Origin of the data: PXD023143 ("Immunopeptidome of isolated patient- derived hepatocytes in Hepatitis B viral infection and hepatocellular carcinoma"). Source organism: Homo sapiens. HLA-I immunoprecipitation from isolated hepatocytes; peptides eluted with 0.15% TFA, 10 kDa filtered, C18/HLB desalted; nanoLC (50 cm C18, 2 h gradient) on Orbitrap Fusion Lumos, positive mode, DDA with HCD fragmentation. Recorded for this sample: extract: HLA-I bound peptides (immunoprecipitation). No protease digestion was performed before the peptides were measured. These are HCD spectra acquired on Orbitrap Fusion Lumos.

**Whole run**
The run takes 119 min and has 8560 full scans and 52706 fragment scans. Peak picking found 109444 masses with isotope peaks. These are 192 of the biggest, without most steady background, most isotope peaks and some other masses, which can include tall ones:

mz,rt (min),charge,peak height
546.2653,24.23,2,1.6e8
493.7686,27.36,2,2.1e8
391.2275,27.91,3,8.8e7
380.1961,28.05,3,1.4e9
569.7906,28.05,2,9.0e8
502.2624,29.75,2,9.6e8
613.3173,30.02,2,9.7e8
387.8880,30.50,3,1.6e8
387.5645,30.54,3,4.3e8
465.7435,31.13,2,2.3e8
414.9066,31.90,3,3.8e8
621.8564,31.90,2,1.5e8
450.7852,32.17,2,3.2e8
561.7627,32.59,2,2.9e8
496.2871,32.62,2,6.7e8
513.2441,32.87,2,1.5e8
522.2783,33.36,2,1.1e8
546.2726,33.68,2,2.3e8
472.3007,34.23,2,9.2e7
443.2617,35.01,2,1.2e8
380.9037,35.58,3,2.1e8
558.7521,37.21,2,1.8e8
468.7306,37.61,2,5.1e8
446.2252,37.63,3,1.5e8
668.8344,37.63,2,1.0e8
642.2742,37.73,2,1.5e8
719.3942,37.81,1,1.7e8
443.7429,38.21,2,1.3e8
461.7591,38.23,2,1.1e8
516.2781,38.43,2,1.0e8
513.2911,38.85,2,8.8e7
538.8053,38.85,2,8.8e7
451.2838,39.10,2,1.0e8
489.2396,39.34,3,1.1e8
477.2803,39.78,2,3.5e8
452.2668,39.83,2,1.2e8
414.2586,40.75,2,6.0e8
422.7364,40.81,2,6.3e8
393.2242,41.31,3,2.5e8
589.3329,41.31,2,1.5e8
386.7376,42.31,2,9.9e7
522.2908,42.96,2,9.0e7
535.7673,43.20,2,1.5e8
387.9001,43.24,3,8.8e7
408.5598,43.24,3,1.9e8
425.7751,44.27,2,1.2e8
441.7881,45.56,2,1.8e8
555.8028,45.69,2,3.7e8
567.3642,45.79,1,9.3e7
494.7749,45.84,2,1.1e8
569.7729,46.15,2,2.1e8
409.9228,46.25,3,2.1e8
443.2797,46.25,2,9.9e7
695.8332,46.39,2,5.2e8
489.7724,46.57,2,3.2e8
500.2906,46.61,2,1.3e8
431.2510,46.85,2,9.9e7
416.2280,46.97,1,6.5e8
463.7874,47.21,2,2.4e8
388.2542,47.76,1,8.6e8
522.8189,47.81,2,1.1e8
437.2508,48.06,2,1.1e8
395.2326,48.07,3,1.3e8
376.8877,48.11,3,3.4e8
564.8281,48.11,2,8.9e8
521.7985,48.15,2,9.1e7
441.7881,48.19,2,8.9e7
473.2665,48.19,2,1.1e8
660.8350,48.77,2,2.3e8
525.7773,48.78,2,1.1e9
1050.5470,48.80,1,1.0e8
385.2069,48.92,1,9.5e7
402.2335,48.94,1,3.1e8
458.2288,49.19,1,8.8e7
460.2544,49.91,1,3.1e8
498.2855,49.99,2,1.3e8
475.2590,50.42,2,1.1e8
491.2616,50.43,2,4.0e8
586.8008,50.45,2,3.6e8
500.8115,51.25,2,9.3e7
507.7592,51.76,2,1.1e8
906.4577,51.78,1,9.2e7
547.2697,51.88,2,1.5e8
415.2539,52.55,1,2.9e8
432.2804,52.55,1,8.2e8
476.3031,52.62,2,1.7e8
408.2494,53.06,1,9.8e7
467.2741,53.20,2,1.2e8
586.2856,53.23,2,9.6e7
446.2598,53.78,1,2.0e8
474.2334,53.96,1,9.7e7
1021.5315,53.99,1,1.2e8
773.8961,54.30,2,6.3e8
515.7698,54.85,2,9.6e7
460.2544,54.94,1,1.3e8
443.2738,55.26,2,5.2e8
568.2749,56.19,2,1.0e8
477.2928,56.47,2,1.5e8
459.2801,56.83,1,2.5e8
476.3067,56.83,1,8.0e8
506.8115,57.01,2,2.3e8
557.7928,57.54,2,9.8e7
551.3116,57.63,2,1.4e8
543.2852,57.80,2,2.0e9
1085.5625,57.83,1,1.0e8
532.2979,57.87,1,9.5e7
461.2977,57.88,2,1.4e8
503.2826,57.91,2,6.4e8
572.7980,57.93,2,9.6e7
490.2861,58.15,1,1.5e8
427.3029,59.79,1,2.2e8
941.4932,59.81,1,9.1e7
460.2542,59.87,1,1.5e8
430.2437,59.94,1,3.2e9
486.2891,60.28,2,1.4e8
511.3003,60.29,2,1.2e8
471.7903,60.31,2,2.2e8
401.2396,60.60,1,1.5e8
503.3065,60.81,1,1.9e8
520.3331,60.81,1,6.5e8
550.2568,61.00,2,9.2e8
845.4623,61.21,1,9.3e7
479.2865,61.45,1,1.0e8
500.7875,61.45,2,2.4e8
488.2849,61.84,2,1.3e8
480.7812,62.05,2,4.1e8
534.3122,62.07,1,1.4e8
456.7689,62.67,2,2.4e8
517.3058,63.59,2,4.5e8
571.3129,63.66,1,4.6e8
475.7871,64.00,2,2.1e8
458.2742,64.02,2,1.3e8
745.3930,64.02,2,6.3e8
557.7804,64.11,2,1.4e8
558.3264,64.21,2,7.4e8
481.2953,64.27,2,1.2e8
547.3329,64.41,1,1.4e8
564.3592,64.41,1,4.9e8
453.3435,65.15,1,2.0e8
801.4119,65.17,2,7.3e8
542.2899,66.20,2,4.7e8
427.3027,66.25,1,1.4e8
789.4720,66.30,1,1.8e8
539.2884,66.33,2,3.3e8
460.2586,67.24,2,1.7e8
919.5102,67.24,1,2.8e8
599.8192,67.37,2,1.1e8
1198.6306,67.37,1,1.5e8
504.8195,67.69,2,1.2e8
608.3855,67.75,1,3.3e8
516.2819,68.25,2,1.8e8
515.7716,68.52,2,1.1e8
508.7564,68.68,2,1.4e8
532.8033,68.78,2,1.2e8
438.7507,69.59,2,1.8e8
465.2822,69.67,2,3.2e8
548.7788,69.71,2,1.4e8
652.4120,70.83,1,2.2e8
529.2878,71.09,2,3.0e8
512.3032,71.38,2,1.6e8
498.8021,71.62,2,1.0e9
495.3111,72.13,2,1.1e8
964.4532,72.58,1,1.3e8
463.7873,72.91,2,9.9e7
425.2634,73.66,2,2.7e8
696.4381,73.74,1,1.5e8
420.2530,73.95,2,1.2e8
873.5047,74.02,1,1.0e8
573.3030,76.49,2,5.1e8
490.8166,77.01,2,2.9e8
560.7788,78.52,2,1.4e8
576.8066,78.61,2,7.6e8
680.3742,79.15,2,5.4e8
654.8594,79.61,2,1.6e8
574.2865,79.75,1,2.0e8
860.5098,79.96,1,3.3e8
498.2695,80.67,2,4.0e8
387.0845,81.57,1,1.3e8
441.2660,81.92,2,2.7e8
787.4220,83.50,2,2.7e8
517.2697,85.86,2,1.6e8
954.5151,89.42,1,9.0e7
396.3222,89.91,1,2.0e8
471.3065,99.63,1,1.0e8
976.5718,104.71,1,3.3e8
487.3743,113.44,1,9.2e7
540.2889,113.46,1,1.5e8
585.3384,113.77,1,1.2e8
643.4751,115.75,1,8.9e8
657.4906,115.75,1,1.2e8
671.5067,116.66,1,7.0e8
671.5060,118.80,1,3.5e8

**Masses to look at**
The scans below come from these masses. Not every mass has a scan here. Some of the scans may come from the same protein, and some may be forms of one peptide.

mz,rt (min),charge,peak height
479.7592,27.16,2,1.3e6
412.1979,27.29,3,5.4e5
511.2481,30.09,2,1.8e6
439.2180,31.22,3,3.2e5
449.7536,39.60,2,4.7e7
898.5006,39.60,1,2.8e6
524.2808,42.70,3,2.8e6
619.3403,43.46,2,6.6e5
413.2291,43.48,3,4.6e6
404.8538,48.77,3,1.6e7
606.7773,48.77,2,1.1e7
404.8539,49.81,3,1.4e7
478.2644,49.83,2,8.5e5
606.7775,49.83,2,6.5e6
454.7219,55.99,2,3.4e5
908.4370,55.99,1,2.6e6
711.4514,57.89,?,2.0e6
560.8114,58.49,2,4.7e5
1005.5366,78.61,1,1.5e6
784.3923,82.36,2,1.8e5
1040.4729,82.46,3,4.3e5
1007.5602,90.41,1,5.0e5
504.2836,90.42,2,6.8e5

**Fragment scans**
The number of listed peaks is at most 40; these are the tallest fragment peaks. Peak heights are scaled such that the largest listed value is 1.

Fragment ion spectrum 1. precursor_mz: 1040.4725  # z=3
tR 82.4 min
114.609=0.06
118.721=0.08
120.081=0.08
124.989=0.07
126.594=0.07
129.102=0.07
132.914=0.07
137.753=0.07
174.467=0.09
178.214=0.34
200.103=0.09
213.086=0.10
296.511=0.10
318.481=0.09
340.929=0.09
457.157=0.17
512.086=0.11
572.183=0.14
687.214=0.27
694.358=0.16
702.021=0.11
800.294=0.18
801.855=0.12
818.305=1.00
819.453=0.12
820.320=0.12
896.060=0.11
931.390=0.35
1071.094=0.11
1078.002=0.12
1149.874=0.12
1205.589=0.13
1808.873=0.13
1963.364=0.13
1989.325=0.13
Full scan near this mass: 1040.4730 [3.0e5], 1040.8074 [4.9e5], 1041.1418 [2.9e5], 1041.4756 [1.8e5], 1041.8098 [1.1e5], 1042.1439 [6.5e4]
ID: no confident match

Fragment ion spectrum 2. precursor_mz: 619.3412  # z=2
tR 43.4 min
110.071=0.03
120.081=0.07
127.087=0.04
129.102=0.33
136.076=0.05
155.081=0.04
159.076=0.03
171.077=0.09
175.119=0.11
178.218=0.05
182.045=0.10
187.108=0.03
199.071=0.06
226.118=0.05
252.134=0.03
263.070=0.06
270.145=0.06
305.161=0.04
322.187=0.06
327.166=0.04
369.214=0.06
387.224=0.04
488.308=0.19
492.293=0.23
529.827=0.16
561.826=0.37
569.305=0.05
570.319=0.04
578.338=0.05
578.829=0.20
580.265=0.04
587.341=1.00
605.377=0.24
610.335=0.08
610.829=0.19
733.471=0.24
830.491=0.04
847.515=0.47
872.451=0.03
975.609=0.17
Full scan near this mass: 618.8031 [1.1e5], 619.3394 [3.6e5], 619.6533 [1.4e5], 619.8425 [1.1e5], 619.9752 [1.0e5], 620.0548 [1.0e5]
ID: DM[Oxidation]KNKLGIFR
Posterior probability: 99%
Other possibilities: none in contention
Fragment annotation:
110.071=0.03 [n/a]
120.081=0.07 [F immonium]
127.087=0.04 [n/a]
129.102=0.33 [n/a]
136.076=0.05 [n/a]
155.081=0.04 [n/a]
159.076=0.03 [n/a]
171.077=0.09 [n/a]
175.119=0.11 [y1]
178.218=0.05 [n/a]
182.045=0.10 [n/a]
187.108=0.03 [n/a]
199.071=0.06 [b2-CH4SO]
226.118=0.05 [n/a]
252.134=0.03 [n/a]
263.070=0.06 [b2]
270.145=0.06 [n/a]
305.161=0.04 [y2-NH3]
322.187=0.06 [y2]
327.166=0.04 [b3-CH4SO]
369.214=0.06 [n/a]
387.224=0.04 [n/a]
488.308=0.19 [y8^2+]
492.293=0.23 [y4]
529.827=0.16 [y9-CH4SO^2+]
561.826=0.37 [y9^2+]
569.305=0.05 [b5-CH4SO]
570.319=0.04 [n/a]
578.338=0.05 [n/a]
578.829=0.20 [n/a]
580.265=0.04 [n/a]
587.341=1.00 [prec-CH4SO^2+]
605.377=0.24 [y5]
610.335=0.08 [prec-H2O^2+]
610.829=0.19 [prec-NH3^2+]
733.471=0.24 [y6]
830.491=0.04 [y7-NH3]
847.515=0.47 [y7]
872.451=0.03 [n/a]
975.609=0.17 [y8]

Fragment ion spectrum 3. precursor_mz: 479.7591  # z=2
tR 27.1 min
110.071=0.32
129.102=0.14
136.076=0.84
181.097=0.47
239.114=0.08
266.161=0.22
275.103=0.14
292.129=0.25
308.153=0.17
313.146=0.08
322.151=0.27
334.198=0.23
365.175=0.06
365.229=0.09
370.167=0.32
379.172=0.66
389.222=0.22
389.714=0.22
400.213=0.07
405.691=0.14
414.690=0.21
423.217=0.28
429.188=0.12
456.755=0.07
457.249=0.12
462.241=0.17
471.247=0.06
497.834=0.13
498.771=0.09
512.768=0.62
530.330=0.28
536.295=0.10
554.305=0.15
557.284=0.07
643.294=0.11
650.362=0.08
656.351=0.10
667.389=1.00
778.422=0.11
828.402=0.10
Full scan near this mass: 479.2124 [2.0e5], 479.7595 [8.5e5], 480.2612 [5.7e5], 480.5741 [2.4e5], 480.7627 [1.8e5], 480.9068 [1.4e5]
ID: YQHKVGNI
Posterior probability: 99%
Other possibilities: none in contention
Fragment annotation:
110.071=0.32 [H immonium]
129.102=0.14 [n/a]
136.076=0.84 [Y immonium]
181.097=0.47 [n/a]
239.114=0.08 [n/a]
266.161=0.22 [internal HK]
275.103=0.14 [b2-NH3]
292.129=0.25 [b2]
308.153=0.17 [n/a]
313.146=0.08 [n/a]
322.151=0.27 [n/a]
334.198=0.23 [y6^2+]
365.175=0.06 [n/a]
365.229=0.09 [internal HKV]
370.167=0.32 [n/a]
379.172=0.66 [n/a]
389.222=0.22 [n/a]
389.714=0.22 [y7-NH3^2+]
400.213=0.07 [n/a]
405.691=0.14 [n/a]
414.690=0.21 [n/a]
423.217=0.28 [n/a]
429.188=0.12 [b3]
456.755=0.07 [n/a]
457.249=0.12 [n/a]
462.241=0.17 [n/a]
471.247=0.06 [prec-NH3^2+]
497.834=0.13 [n/a]
498.771=0.09 [n/a]
512.768=0.62 [n/a]
530.330=0.28 [y5]
536.295=0.10 [n/a]
554.305=0.15 [n/a]
557.284=0.07 [b4]
643.294=0.11 [n/a]
650.362=0.08 [y6-NH3]
656.351=0.10 [b5]
667.389=1.00 [y6]
778.422=0.11 [y7-NH3]
828.402=0.10 [n/a]

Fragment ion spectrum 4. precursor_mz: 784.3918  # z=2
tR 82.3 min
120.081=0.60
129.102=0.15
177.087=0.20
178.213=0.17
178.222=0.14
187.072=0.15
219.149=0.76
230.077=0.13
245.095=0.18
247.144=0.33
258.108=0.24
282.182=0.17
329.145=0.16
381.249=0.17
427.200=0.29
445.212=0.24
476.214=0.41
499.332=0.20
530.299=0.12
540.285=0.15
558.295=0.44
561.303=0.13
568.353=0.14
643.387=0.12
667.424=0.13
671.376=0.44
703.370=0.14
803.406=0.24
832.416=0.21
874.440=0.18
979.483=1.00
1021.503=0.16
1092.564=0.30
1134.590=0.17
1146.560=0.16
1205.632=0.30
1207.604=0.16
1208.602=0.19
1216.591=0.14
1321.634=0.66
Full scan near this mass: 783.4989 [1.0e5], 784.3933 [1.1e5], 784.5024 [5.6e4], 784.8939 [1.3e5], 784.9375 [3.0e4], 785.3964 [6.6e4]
ID: FVNDIFERIAGEAS
Posterior probability: 99%
Other possibilities: none in contention
Fragment annotation:
120.081=0.60 [F immonium]
129.102=0.15 [n/a]
177.087=0.20 [y2]
178.213=0.17 [n/a]
178.222=0.14 [n/a]
187.072=0.15 [internal GE]
219.149=0.76 [a2]
230.077=0.13 [internal ND]
245.095=0.18 [n/a]
247.144=0.33 [b2]
258.108=0.24 [internal AGE]
282.182=0.17 [n/a]
329.145=0.16 [internal VND]
381.249=0.17 [n/a]
427.200=0.29 [n/a]
445.212=0.24 [n/a]
476.214=0.41 [b4]
499.332=0.20 [n/a]
530.299=0.12 [n/a]
540.285=0.15 [n/a]
558.295=0.44 [n/a]
561.303=0.13 [n/a]
568.353=0.14 [n/a]
643.387=0.12 [n/a]
667.424=0.13 [n/a]
671.376=0.44 [n/a]
703.370=0.14 [y7]
803.406=0.24 [n/a]
832.416=0.21 [y8]
874.440=0.18 [n/a]
979.483=1.00 [y9]
1021.503=0.16 [b8]
1092.564=0.30 [y10]
1134.590=0.17 [b9]
1146.560=0.16 [n/a]
1205.632=0.30 [b10]
1207.604=0.16 [y11]
1208.602=0.19 [y11 isotope]
1216.591=0.14 [n/a]
1321.634=0.66 [y12]

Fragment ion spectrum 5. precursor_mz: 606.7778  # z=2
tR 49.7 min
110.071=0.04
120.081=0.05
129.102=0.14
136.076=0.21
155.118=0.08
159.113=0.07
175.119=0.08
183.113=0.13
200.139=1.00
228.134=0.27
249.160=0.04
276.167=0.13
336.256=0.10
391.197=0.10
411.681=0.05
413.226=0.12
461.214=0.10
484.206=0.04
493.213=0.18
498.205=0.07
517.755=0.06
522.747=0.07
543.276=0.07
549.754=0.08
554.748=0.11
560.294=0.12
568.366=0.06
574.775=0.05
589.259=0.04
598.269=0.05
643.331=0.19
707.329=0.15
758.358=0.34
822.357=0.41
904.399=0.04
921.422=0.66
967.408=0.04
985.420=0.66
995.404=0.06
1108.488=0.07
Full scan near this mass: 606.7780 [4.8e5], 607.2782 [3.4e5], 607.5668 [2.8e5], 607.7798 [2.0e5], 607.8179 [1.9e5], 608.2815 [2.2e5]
ID: NLYDM[Oxidation]FHTR
Posterior probability: 99%
Other possibilities: none in contention
Fragment annotation:
110.071=0.04 [H immonium]
120.081=0.05 [F immonium]
129.102=0.14 [n/a]
136.076=0.21 [Y immonium]
155.118=0.08 [n/a]
159.113=0.07 [n/a]
175.119=0.08 [y1]
183.113=0.13 [n/a]
200.139=1.00 [a2]
228.134=0.27 [b2]
249.160=0.04 [n/a]
276.167=0.13 [y2]
336.256=0.10 [n/a]
391.197=0.10 [b3]
411.681=0.05 [y6^2+]
413.226=0.12 [y3]
461.214=0.10 [y7-CH4SO^2+]
484.206=0.04 [y7-H2O^2+]
493.213=0.18 [y7^2+]
498.205=0.07 [n/a]
517.755=0.06 [y8-CH4SO^2+]
522.747=0.07 [n/a]
543.276=0.07 [n/a]
549.754=0.08 [y8^2+]
554.748=0.11 [n/a]
560.294=0.12 [y4]
568.366=0.06 [n/a]
574.775=0.05 [prec-CH4SO^2+]
589.259=0.04 [b5-CH4SO]
598.269=0.05 [prec-NH3^2+]
643.331=0.19 [y5-CH4SO]
707.329=0.15 [y5]
758.358=0.34 [y6-CH4SO]
822.357=0.41 [y6]
904.399=0.04 [n/a]
921.422=0.66 [y7-CH4SO]
967.408=0.04 [y7-H2O]
985.420=0.66 [y7]
995.404=0.06 [n/a]
1108.488=0.07 [n/a]

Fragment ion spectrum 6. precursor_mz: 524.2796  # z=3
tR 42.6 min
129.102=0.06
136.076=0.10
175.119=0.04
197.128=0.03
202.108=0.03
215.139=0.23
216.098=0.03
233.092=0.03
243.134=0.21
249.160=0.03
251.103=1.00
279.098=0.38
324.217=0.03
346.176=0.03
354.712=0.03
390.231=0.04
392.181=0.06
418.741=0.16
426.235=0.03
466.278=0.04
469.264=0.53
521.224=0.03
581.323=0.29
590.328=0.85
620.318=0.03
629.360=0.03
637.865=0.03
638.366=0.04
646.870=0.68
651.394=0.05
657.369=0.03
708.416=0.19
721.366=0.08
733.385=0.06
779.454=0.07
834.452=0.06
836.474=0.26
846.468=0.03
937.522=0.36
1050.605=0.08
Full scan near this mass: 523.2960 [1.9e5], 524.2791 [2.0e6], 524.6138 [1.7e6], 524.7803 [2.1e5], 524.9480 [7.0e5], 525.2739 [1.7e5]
ID: DYIEITGAGGKKYR
Posterior probability: 99%
Other possibilities: none in contention
Fragment annotation:
129.102=0.06 [n/a]
136.076=0.10 [Y immonium]
175.119=0.04 [y1]
197.128=0.03 [internal IT-H2O]
202.108=0.03 [n/a]
215.139=0.23 [internal IT]
216.098=0.03 [n/a]
233.092=0.03 [n/a]
243.134=0.21 [internal IE]
249.160=0.03 [n/a]
251.103=1.00 [a2]
279.098=0.38 [b2]
324.217=0.03 [n/a]
346.176=0.03 [n/a]
354.712=0.03 [y6^2+]
390.231=0.04 [y7^2+]
392.181=0.06 [b3]
418.741=0.16 [y8^2+]
426.235=0.03 [n/a]
466.278=0.04 [y3]
469.264=0.53 [y9^2+]
521.224=0.03 [b4]
581.323=0.29 [y11-H2O^2+]
590.328=0.85 [y11^2+]
620.318=0.03 [n/a]
629.360=0.03 [n/a]
637.865=0.03 [y12-H2O^2+]
638.366=0.04 [y12-H2O^2+ isotope]
646.870=0.68 [y12^2+]
651.394=0.05 [y5]
657.369=0.03 [n/a]
708.416=0.19 [y6]
721.366=0.08 [n/a]
733.385=0.06 [n/a]
779.454=0.07 [y7]
834.452=0.06 [n/a]
836.474=0.26 [y8]
846.468=0.03 [n/a]
937.522=0.36 [y9]
1050.605=0.08 [y10]

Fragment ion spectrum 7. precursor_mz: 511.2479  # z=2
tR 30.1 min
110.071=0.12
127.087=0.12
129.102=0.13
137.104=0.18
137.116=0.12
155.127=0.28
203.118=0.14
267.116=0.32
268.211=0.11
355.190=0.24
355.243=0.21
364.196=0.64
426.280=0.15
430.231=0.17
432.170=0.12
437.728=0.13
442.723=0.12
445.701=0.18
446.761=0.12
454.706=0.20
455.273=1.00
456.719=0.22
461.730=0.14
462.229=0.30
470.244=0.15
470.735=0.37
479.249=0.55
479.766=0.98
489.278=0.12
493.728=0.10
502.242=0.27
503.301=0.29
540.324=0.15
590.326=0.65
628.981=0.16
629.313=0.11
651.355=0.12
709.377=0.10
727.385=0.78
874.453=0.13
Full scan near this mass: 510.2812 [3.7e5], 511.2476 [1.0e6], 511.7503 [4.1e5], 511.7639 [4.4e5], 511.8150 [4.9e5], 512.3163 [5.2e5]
ID: M[Oxidation]FHTRNSL
Posterior probability: 99%
Other possibilities: none in contention
Fragment annotation:
110.071=0.12 [H immonium]
127.087=0.12 [n/a]
129.102=0.13 [n/a]
137.104=0.18 [n/a]
137.116=0.12 [n/a]
155.127=0.28 [n/a]
203.118=0.14 [n/a]
267.116=0.32 [b4^2+]
268.211=0.11 [n/a]
355.190=0.24 [y6-H2O^2+]
355.243=0.21 [n/a]
364.196=0.64 [y6^2+]
426.280=0.15 [n/a]
430.231=0.17 [n/a]
432.170=0.12 [b3]
437.728=0.13 [y7^2+]
442.723=0.12 [n/a]
445.701=0.18 [b7^2+]
446.761=0.12 [n/a]
454.706=0.20 [n/a]
455.273=1.00 [n/a]
456.719=0.22 [n/a]
461.730=0.14 [n/a]
462.229=0.30 [n/a]
470.244=0.15 [n/a]
470.735=0.37 [n/a]
479.249=0.55 [prec-CH4SO^2+]
479.766=0.98 [n/a]
489.278=0.12 [y4]
493.728=0.10 [n/a]
502.242=0.27 [prec-H2O^2+]
503.301=0.29 [n/a]
540.324=0.15 [n/a]
590.326=0.65 [y5]
628.981=0.16 [n/a]
629.313=0.11 [n/a]
651.355=0.12 [n/a]
709.377=0.10 [y6-H2O]
727.385=0.78 [y6]
874.453=0.13 [y7]

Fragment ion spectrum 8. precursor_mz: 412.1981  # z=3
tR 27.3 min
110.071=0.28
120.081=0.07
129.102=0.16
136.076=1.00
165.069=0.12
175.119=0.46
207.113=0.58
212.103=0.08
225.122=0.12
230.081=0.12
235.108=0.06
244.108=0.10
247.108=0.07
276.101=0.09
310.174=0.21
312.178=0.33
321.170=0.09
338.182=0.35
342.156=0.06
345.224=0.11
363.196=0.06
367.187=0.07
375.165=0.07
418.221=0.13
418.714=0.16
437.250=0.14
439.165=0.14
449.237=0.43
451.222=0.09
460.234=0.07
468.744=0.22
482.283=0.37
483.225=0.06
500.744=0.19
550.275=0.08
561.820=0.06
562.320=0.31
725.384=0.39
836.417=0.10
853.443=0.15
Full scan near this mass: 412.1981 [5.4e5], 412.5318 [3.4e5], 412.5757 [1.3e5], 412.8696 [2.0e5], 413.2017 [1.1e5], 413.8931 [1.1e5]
ID: AYM[Oxidation]QYIHHR
Posterior probability: 99%
Other possibilities: none in contention
Fragment annotation:
110.071=0.28 [H immonium]
120.081=0.07 [n/a]
129.102=0.16 [n/a]
136.076=1.00 [Y immonium]
165.069=0.12 [n/a]
175.119=0.46 [y1]
207.113=0.58 [a2]
212.103=0.08 [n/a]
225.122=0.12 [y3^2+]
230.081=0.12 [n/a]
235.108=0.06 [b2]
244.108=0.10 [n/a]
247.108=0.07 [n/a]
276.101=0.09 [internal M[Oxidation]Q]
310.174=0.21 [n/a]
312.178=0.33 [y2]
321.170=0.09 [n/a]
338.182=0.35 [n/a]
342.156=0.06 [n/a]
345.224=0.11 [n/a]
363.196=0.06 [y5^2+]
367.187=0.07 [n/a]
375.165=0.07 [n/a]
418.221=0.13 [n/a]
418.714=0.16 [y6-NH3^2+]
437.250=0.14 [n/a]
439.165=0.14 [internal YM[Oxidation]Q]
449.237=0.43 [y3]
451.222=0.09 [n/a]
460.234=0.07 [n/a]
468.744=0.22 [y7-CH4SO^2+]
482.283=0.37 [n/a]
483.225=0.06 [n/a]
500.744=0.19 [y7^2+]
550.275=0.08 [n/a]
561.820=0.06 [n/a]
562.320=0.31 [y4]
725.384=0.39 [y5]
836.417=0.10 [y6-NH3]
853.443=0.15 [y6]

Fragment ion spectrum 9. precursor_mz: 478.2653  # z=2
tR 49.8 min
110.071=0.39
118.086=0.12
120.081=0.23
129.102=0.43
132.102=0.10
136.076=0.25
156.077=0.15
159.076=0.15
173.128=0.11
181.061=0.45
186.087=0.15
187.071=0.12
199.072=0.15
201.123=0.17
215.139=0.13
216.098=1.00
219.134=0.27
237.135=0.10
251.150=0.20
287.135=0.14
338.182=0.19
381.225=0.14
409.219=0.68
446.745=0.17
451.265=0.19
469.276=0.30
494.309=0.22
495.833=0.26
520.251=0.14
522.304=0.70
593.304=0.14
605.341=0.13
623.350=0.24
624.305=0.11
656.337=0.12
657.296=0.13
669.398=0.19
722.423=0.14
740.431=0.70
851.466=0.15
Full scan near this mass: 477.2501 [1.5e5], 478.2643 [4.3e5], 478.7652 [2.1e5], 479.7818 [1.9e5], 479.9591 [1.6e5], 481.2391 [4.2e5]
ID: SQATVHITV
Posterior probability: 99%
Other possibilities: none in contention
Fragment annotation:
110.071=0.39 [H immonium]
118.086=0.12 [y1]
120.081=0.23 [n/a]
129.102=0.43 [n/a]
132.102=0.10 [n/a]
136.076=0.25 [n/a]
156.077=0.15 [n/a]
159.076=0.15 [n/a]
173.128=0.11 [n/a]
181.061=0.45 [n/a]
186.087=0.15 [n/a]
187.071=0.12 [n/a]
199.072=0.15 [b2-NH3]
201.123=0.17 [y2-H2O]
215.139=0.13 [internal IT]
216.098=1.00 [b2]
219.134=0.27 [y2]
237.135=0.10 [internal VH]
251.150=0.20 [internal HI]
287.135=0.14 [b3]
338.182=0.19 [internal TVH]
381.225=0.14 [n/a]
409.219=0.68 [internal ATVH]
446.745=0.17 [n/a]
451.265=0.19 [y4-H2O]
469.276=0.30 [y4]
494.309=0.22 [n/a]
495.833=0.26 [n/a]
520.251=0.14 [n/a]
522.304=0.70 [n/a]
593.304=0.14 [n/a]
605.341=0.13 [n/a]
623.350=0.24 [n/a]
624.305=0.11 [b6]
656.337=0.12 [n/a]
657.296=0.13 [n/a]
669.398=0.19 [y6]
722.423=0.14 [y7-H2O]
740.431=0.70 [y7]
851.466=0.15 [y8-NH3]

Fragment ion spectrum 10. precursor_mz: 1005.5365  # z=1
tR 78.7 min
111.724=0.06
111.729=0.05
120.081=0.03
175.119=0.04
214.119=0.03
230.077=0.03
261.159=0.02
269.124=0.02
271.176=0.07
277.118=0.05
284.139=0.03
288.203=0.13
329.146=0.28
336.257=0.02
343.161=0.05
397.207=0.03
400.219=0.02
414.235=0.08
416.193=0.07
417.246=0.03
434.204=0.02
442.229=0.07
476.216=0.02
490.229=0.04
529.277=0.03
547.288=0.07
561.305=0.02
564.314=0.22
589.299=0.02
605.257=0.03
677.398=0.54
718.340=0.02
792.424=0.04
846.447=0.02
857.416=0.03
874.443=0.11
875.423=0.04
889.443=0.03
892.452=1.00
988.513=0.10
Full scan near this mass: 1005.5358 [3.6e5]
ID: VNDIFERI
Posterior probability: 99%
Other possibilities: none in contention
Fragment annotation:
111.724=0.06 [n/a]
111.729=0.05 [n/a]
120.081=0.03 [F immonium]
175.119=0.04 [n/a]
214.119=0.03 [b2]
230.077=0.03 [internal ND]
261.159=0.02 [internal IF]
269.124=0.02 [n/a]
271.176=0.07 [n/a]
277.118=0.05 [internal FE]
284.139=0.03 [n/a]
288.203=0.13 [y2]
329.146=0.28 [b3]
336.257=0.02 [n/a]
343.161=0.05 [internal NDI]
397.207=0.03 [n/a]
400.219=0.02 [n/a]
414.235=0.08 [a4]
416.193=0.07 [n/a]
417.246=0.03 [y3]
434.204=0.02 [n/a]
442.229=0.07 [b4]
476.216=0.02 [n/a]
490.229=0.04 [internal NDIF]
529.277=0.03 [n/a]
547.288=0.07 [y4-NH3]
561.305=0.02 [a5]
564.314=0.22 [y4]
589.299=0.02 [b5]
605.257=0.03 [n/a]
677.398=0.54 [y5]
718.340=0.02 [b6]
792.424=0.04 [y6]
846.447=0.02 [a7]
857.416=0.03 [b7-NH3]
874.443=0.11 [b7]
875.423=0.04 [n/a]
889.443=0.03 [y7-NH3]
892.452=1.00 [n/a]
988.513=0.10 [prec-NH3]

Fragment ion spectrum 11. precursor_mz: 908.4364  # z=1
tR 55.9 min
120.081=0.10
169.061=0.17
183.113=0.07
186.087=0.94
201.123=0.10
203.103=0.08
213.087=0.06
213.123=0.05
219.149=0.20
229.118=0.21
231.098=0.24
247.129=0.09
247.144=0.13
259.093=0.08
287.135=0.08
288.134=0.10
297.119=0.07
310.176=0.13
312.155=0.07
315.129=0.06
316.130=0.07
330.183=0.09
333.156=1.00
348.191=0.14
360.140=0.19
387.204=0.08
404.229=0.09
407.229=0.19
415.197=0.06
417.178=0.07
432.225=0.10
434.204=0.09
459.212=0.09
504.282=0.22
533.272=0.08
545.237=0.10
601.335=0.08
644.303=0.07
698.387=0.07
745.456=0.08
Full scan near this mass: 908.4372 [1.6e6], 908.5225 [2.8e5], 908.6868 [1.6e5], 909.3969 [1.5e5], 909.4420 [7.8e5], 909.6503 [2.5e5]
ID: GQFVTEEV
Posterior probability: 99%
Other possibilities: none in contention
Fragment annotation:
120.081=0.10 [F immonium]
169.061=0.17 [n/a]
183.113=0.07 [internal VT-H2O]
186.087=0.94 [b2]
201.123=0.10 [internal VT]
203.103=0.08 [internal TE-CO]
213.087=0.06 [internal TE-H2O]
213.123=0.05 [n/a]
219.149=0.20 [internal FV-CO]
229.118=0.21 [y2-H2O]
231.098=0.24 [internal TE]
247.129=0.09 [y2]
247.144=0.13 [internal FV]
259.093=0.08 [internal EE]
287.135=0.08 [n/a]
288.134=0.10 [n/a]
297.119=0.07 [n/a]
310.176=0.13 [n/a]
312.155=0.07 [n/a]
315.129=0.06 [n/a]
316.130=0.07 [n/a]
330.183=0.09 [internal FVT-H2O]
333.156=1.00 [b3]
348.191=0.14 [internal FVT]
360.140=0.19 [internal TEE]
387.204=0.08 [n/a]
404.229=0.09 [a4]
407.229=0.19 [n/a]
415.197=0.06 [b4-NH3]
417.178=0.07 [n/a]
432.225=0.10 [b4]
434.204=0.09 [n/a]
459.212=0.09 [y4-H2O]
504.282=0.22 [n/a]
533.272=0.08 [b5]
545.237=0.10 [n/a]
601.335=0.08 [n/a]
644.303=0.07 [b6-H2O]
698.387=0.07 [n/a]
745.456=0.08 [n/a]

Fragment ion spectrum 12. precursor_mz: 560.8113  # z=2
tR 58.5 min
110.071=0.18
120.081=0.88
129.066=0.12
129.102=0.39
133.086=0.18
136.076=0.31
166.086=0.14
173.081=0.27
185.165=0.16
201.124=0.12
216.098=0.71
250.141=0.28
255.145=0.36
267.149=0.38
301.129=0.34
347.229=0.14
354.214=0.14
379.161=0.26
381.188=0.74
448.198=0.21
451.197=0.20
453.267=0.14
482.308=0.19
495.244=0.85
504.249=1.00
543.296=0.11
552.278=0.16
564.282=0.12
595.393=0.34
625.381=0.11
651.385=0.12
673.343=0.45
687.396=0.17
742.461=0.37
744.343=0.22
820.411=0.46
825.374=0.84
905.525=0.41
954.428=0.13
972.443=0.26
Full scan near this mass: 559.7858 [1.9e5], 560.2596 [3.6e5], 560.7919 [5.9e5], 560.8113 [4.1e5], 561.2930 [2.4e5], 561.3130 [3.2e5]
ID: TNYFIKVHV
Posterior probability: 99%
Other possibilities: none in contention
Fragment annotation:
110.071=0.18 [H immonium]
120.081=0.88 [F immonium]
129.066=0.12 [n/a]
129.102=0.39 [n/a]
133.086=0.18 [n/a]
136.076=0.31 [Y immonium]
166.086=0.14 [n/a]
173.081=0.27 [n/a]
185.165=0.16 [n/a]
201.124=0.12 [n/a]
216.098=0.71 [b2]
250.141=0.28 [n/a]
255.145=0.36 [y2]
267.149=0.38 [n/a]
301.129=0.34 [n/a]
347.229=0.14 [n/a]
354.214=0.14 [y3]
379.161=0.26 [b3]
381.188=0.74 [n/a]
448.198=0.21 [n/a]
451.197=0.20 [n/a]
453.267=0.14 [y7^2+]
482.308=0.19 [y4]
495.244=0.85 [n/a]
504.249=1.00 [n/a]
543.296=0.11 [n/a]
552.278=0.16 [n/a]
564.282=0.12 [n/a]
595.393=0.34 [y5]
625.381=0.11 [n/a]
651.385=0.12 [n/a]
673.343=0.45 [n/a]
687.396=0.17 [n/a]
742.461=0.37 [y6]
744.343=0.22 [n/a]
820.411=0.46 [n/a]
825.374=0.84 [n/a]
905.525=0.41 [y7]
954.428=0.13 [n/a]
972.443=0.26 [n/a]

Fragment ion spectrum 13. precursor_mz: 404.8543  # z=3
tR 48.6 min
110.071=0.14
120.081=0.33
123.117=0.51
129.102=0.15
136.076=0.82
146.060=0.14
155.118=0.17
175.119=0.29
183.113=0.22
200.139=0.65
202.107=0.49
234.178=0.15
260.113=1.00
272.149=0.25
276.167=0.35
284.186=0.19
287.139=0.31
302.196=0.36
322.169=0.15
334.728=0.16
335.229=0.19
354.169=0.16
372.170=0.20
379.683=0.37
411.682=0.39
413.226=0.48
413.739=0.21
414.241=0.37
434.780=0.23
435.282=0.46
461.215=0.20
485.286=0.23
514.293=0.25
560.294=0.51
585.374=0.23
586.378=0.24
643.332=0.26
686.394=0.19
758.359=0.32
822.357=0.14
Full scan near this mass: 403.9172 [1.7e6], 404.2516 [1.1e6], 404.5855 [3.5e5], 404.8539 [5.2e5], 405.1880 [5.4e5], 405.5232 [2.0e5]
Same neutral mass as scan 5, at another charge. The peaks in common include scan 5's y1, y2, y3, y4, y6 and y6^2+.
ID: NLYDM[Oxidation]FHTR
Posterior probability: 99%
Other possibilities: none in contention
Fragment annotation:
110.071=0.14 [H immonium]
120.081=0.33 [F immonium]
123.117=0.51 [n/a]
129.102=0.15 [n/a]
136.076=0.82 [Y immonium]
146.060=0.14 [n/a]
155.118=0.17 [n/a]
175.119=0.29 [y1]
183.113=0.22 [n/a]
200.139=0.65 [a2]
202.107=0.49 [n/a]
234.178=0.15 [n/a]
260.113=1.00 [n/a]
272.149=0.25 [n/a]
276.167=0.35 [y2]
284.186=0.19 [n/a]
287.139=0.31 [n/a]
302.196=0.36 [n/a]
322.169=0.15 [y5-CH4SO^2+]
334.728=0.16 [n/a]
335.229=0.19 [n/a]
354.169=0.16 [y5^2+]
372.170=0.20 [n/a]
379.683=0.37 [y6-CH4SO^2+]
411.682=0.39 [y6^2+]
413.226=0.48 [y3]
413.739=0.21 [n/a]
414.241=0.37 [n/a]
434.780=0.23 [n/a]
435.282=0.46 [n/a]
461.215=0.20 [n/a]
485.286=0.23 [n/a]
514.293=0.25 [n/a]
560.294=0.51 [y4]
585.374=0.23 [n/a]
586.378=0.24 [n/a]
643.332=0.26 [y5-CH4SO]
686.394=0.19 [n/a]
758.359=0.32 [y6-CH4SO]
822.357=0.14 [y6]

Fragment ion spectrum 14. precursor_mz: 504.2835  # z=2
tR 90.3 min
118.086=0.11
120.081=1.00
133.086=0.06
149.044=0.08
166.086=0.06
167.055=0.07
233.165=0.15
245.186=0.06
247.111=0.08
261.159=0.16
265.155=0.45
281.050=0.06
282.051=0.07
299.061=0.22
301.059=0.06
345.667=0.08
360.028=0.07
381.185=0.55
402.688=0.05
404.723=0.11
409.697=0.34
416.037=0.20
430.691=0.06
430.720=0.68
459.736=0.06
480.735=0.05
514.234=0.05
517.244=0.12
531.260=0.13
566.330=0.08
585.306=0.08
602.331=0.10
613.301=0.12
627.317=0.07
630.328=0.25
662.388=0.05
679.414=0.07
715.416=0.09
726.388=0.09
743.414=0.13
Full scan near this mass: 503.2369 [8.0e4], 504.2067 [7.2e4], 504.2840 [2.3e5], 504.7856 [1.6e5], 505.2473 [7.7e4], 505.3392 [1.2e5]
ID: VM[Oxidation]VNGILFV
Posterior probability: 99%
Other possibilities: none in contention
Fragment annotation:
118.086=0.11 [y1]
120.081=1.00 [F immonium]
133.086=0.06 [n/a]
149.044=0.08 [n/a]
166.086=0.06 [n/a]
167.055=0.07 [n/a]
233.165=0.15 [n/a]
245.186=0.06 [n/a]
247.111=0.08 [b2]
261.159=0.16 [n/a]
265.155=0.45 [y2]
281.050=0.06 [n/a]
282.051=0.07 [n/a]
299.061=0.22 [n/a]
301.059=0.06 [n/a]
345.667=0.08 [n/a]
360.028=0.07 [n/a]
381.185=0.55 [n/a]
402.688=0.05 [n/a]
404.723=0.11 [n/a]
409.697=0.34 [n/a]
416.037=0.20 [n/a]
430.691=0.06 [n/a]
430.720=0.68 [n/a]
459.736=0.06 [n/a]
480.735=0.05 [n/a]
514.234=0.05 [n/a]
517.244=0.12 [b5]
531.260=0.13 [n/a]
566.330=0.08 [b6-CH4SO]
585.306=0.08 [n/a]
602.331=0.10 [a6]
613.301=0.12 [b6-NH3]
627.317=0.07 [n/a]
630.328=0.25 [b6]
662.388=0.05 [y6]
679.414=0.07 [b7-CH4SO]
715.416=0.09 [a7]
726.388=0.09 [b7-NH3]
743.414=0.13 [b7]

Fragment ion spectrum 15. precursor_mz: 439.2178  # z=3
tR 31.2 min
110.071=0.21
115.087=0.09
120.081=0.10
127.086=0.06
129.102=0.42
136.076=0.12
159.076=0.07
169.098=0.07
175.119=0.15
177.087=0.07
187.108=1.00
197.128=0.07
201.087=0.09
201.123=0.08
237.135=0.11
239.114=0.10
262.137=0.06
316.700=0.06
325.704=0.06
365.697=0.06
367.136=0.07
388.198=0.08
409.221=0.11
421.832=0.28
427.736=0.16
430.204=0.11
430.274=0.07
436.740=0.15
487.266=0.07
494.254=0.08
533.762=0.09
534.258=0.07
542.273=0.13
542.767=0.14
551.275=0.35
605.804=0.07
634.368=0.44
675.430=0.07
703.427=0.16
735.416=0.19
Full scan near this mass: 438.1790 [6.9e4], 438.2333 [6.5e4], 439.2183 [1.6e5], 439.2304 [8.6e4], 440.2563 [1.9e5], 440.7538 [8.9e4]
ID: DVNDHTPKFSR
Posterior probability: 99%
Other possibilities: none in contention
Fragment annotation:
110.071=0.21 [H immonium]
115.087=0.09 [n/a]
120.081=0.10 [F immonium]
127.086=0.06 [n/a]
129.102=0.42 [n/a]
136.076=0.12 [n/a]
159.076=0.07 [n/a]
169.098=0.07 [n/a]
175.119=0.15 [y1]
177.087=0.07 [n/a]
187.108=1.00 [a2]
197.128=0.07 [n/a]
201.087=0.09 [n/a]
201.123=0.08 [n/a]
237.135=0.11 [n/a]
239.114=0.10 [internal HT]
262.137=0.06 [n/a]
316.700=0.06 [n/a]
325.704=0.06 [n/a]
365.697=0.06 [n/a]
367.136=0.07 [internal NDH]
388.198=0.08 [n/a]
409.221=0.11 [y3]
421.832=0.28 [n/a]
427.736=0.16 [y7-H2O^2+]
430.204=0.11 [n/a]
430.274=0.07 [n/a]
436.740=0.15 [y7^2+]
487.266=0.07 [n/a]
494.254=0.08 [y8^2+]
533.762=0.09 [n/a]
534.258=0.07 [n/a]
542.273=0.13 [y9-H2O^2+]
542.767=0.14 [y9-NH3^2+]
551.275=0.35 [y9^2+]
605.804=0.07 [n/a]
634.368=0.44 [y5]
675.430=0.07 [n/a]
703.427=0.16 [n/a]
735.416=0.19 [y6]

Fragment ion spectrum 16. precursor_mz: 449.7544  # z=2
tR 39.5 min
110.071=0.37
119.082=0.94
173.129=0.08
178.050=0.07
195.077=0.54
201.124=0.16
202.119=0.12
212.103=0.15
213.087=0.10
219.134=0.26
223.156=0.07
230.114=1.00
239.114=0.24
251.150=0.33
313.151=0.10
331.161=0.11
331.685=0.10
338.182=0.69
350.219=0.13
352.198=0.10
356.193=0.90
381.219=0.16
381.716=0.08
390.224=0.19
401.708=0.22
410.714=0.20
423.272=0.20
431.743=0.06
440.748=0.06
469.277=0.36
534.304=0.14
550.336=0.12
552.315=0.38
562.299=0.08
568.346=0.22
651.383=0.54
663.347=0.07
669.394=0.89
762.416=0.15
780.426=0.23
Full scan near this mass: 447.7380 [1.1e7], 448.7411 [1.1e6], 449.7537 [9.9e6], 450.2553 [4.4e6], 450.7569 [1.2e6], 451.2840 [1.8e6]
ID: TQTVIHTV
Posterior probability: 99%
Other possibilities: none in contention
Fragment annotation:
110.071=0.37 [H immonium]
119.082=0.94 [n/a]
173.129=0.08 [n/a]
178.050=0.07 [n/a]
195.077=0.54 [n/a]
201.124=0.16 [y2-H2O]
202.119=0.12 [a2]
212.103=0.15 [b2-H2O]
213.087=0.10 [b2-NH3]
219.134=0.26 [y2]
223.156=0.07 [internal IH-CO]
230.114=1.00 [b2]
239.114=0.24 [internal HT]
251.150=0.33 [internal IH]
313.151=0.10 [b3-H2O]
331.161=0.11 [b3]
331.685=0.10 [b6-H2O^2+]
338.182=0.69 [y3-H2O]
350.219=0.13 [internal VIH]
352.198=0.10 [internal IHT]
356.193=0.90 [y3]
381.219=0.16 [n/a]
381.716=0.08 [n/a]
390.224=0.19 [y7-H2O^2+]
401.708=0.22 [n/a]
410.714=0.20 [n/a]
423.272=0.20 [n/a]
431.743=0.06 [n/a]
440.748=0.06 [prec-H2O^2+]
469.277=0.36 [y4]
534.304=0.14 [n/a]
550.336=0.12 [y5-H2O]
552.315=0.38 [n/a]
562.299=0.08 [n/a]
568.346=0.22 [y5]
651.383=0.54 [y6-H2O]
663.347=0.07 [b6-NH3]
669.394=0.89 [y6]
762.416=0.15 [n/a]
780.426=0.23 [y7-NH3]

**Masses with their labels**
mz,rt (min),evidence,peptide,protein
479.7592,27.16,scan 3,YQHKVGNI,SAMHD1
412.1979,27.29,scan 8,AYM[Oxidation]QYIHHR,ZSWIM8
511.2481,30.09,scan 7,M[Oxidation]FHTRNSL,SAMHD1
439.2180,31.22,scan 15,DVNDHTPKFSR,FAT4
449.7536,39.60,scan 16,TQTVIHTV,LGALS9 (or a close relative)
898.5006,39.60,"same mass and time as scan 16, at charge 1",TQTVIHTV,LGALS9 (or a close relative)
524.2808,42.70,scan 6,DYIEITGAGGKKYR,SAMHD1
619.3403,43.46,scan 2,DM[Oxidation]KNKLGIFR,RGS3
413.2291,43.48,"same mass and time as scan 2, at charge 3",DM[Oxidation]KNKLGIFR,RGS3
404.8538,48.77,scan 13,NLYDM[Oxidation]FHTR,SAMHD1
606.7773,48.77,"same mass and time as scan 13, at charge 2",NLYDM[Oxidation]FHTR,SAMHD1
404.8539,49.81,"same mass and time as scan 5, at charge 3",NLYDM[Oxidation]FHTR,SAMHD1
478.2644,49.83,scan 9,SQATVHITV,FAT4
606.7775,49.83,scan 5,NLYDM[Oxidation]FHTR,SAMHD1
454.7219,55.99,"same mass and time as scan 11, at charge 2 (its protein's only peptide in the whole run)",GQFVTEEV,SCCPDH (rests on one peptide)
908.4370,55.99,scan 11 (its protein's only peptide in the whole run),GQFVTEEV,SCCPDH (rests on one peptide)
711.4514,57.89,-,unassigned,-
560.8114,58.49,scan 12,TNYFIKVHV,CSTB
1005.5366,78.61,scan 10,VNDIFERI,H2BC4 (or a close relative)
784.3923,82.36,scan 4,FVNDIFERIAGEAS,H2BC4 (or a close relative)
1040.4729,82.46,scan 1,unassigned,-
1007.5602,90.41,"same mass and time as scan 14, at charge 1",VM[Oxidation]VNGILFV,LGALS9
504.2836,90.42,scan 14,VM[Oxidation]VNGILFV,LGALS9

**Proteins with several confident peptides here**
- Scans 3, 5, 6, 7 and 13: 4 peptides of Deoxynucleoside triphosphate triphosphohydrolase SAMHD1 (SAMHD1, Q9Y3Z3). These scans cover residues 358-369, 374-381 and 395-408 of its 626 residues.
- Scans 4 and 10: 2 peptides of Histone H2B type 1-C/E/F/G/I (H2BC4, P62807). These scans cover residues 66-79 of its 126 residues. Each could also come from a close relative.
- Scans 9 and 15: 2 peptides of Protocadherin Fat 4 (FAT4, Q6V0I7). These scans cover residues 1833-1843 and 3071-3079 of its 4981 residues.
- Scans 14 and 16: 2 peptides of Galectin-9 (LGALS9, O00182). These scans cover residues 112-120 and 193-200 of its 355 residues. 1 of the peptides could also come from a close relative.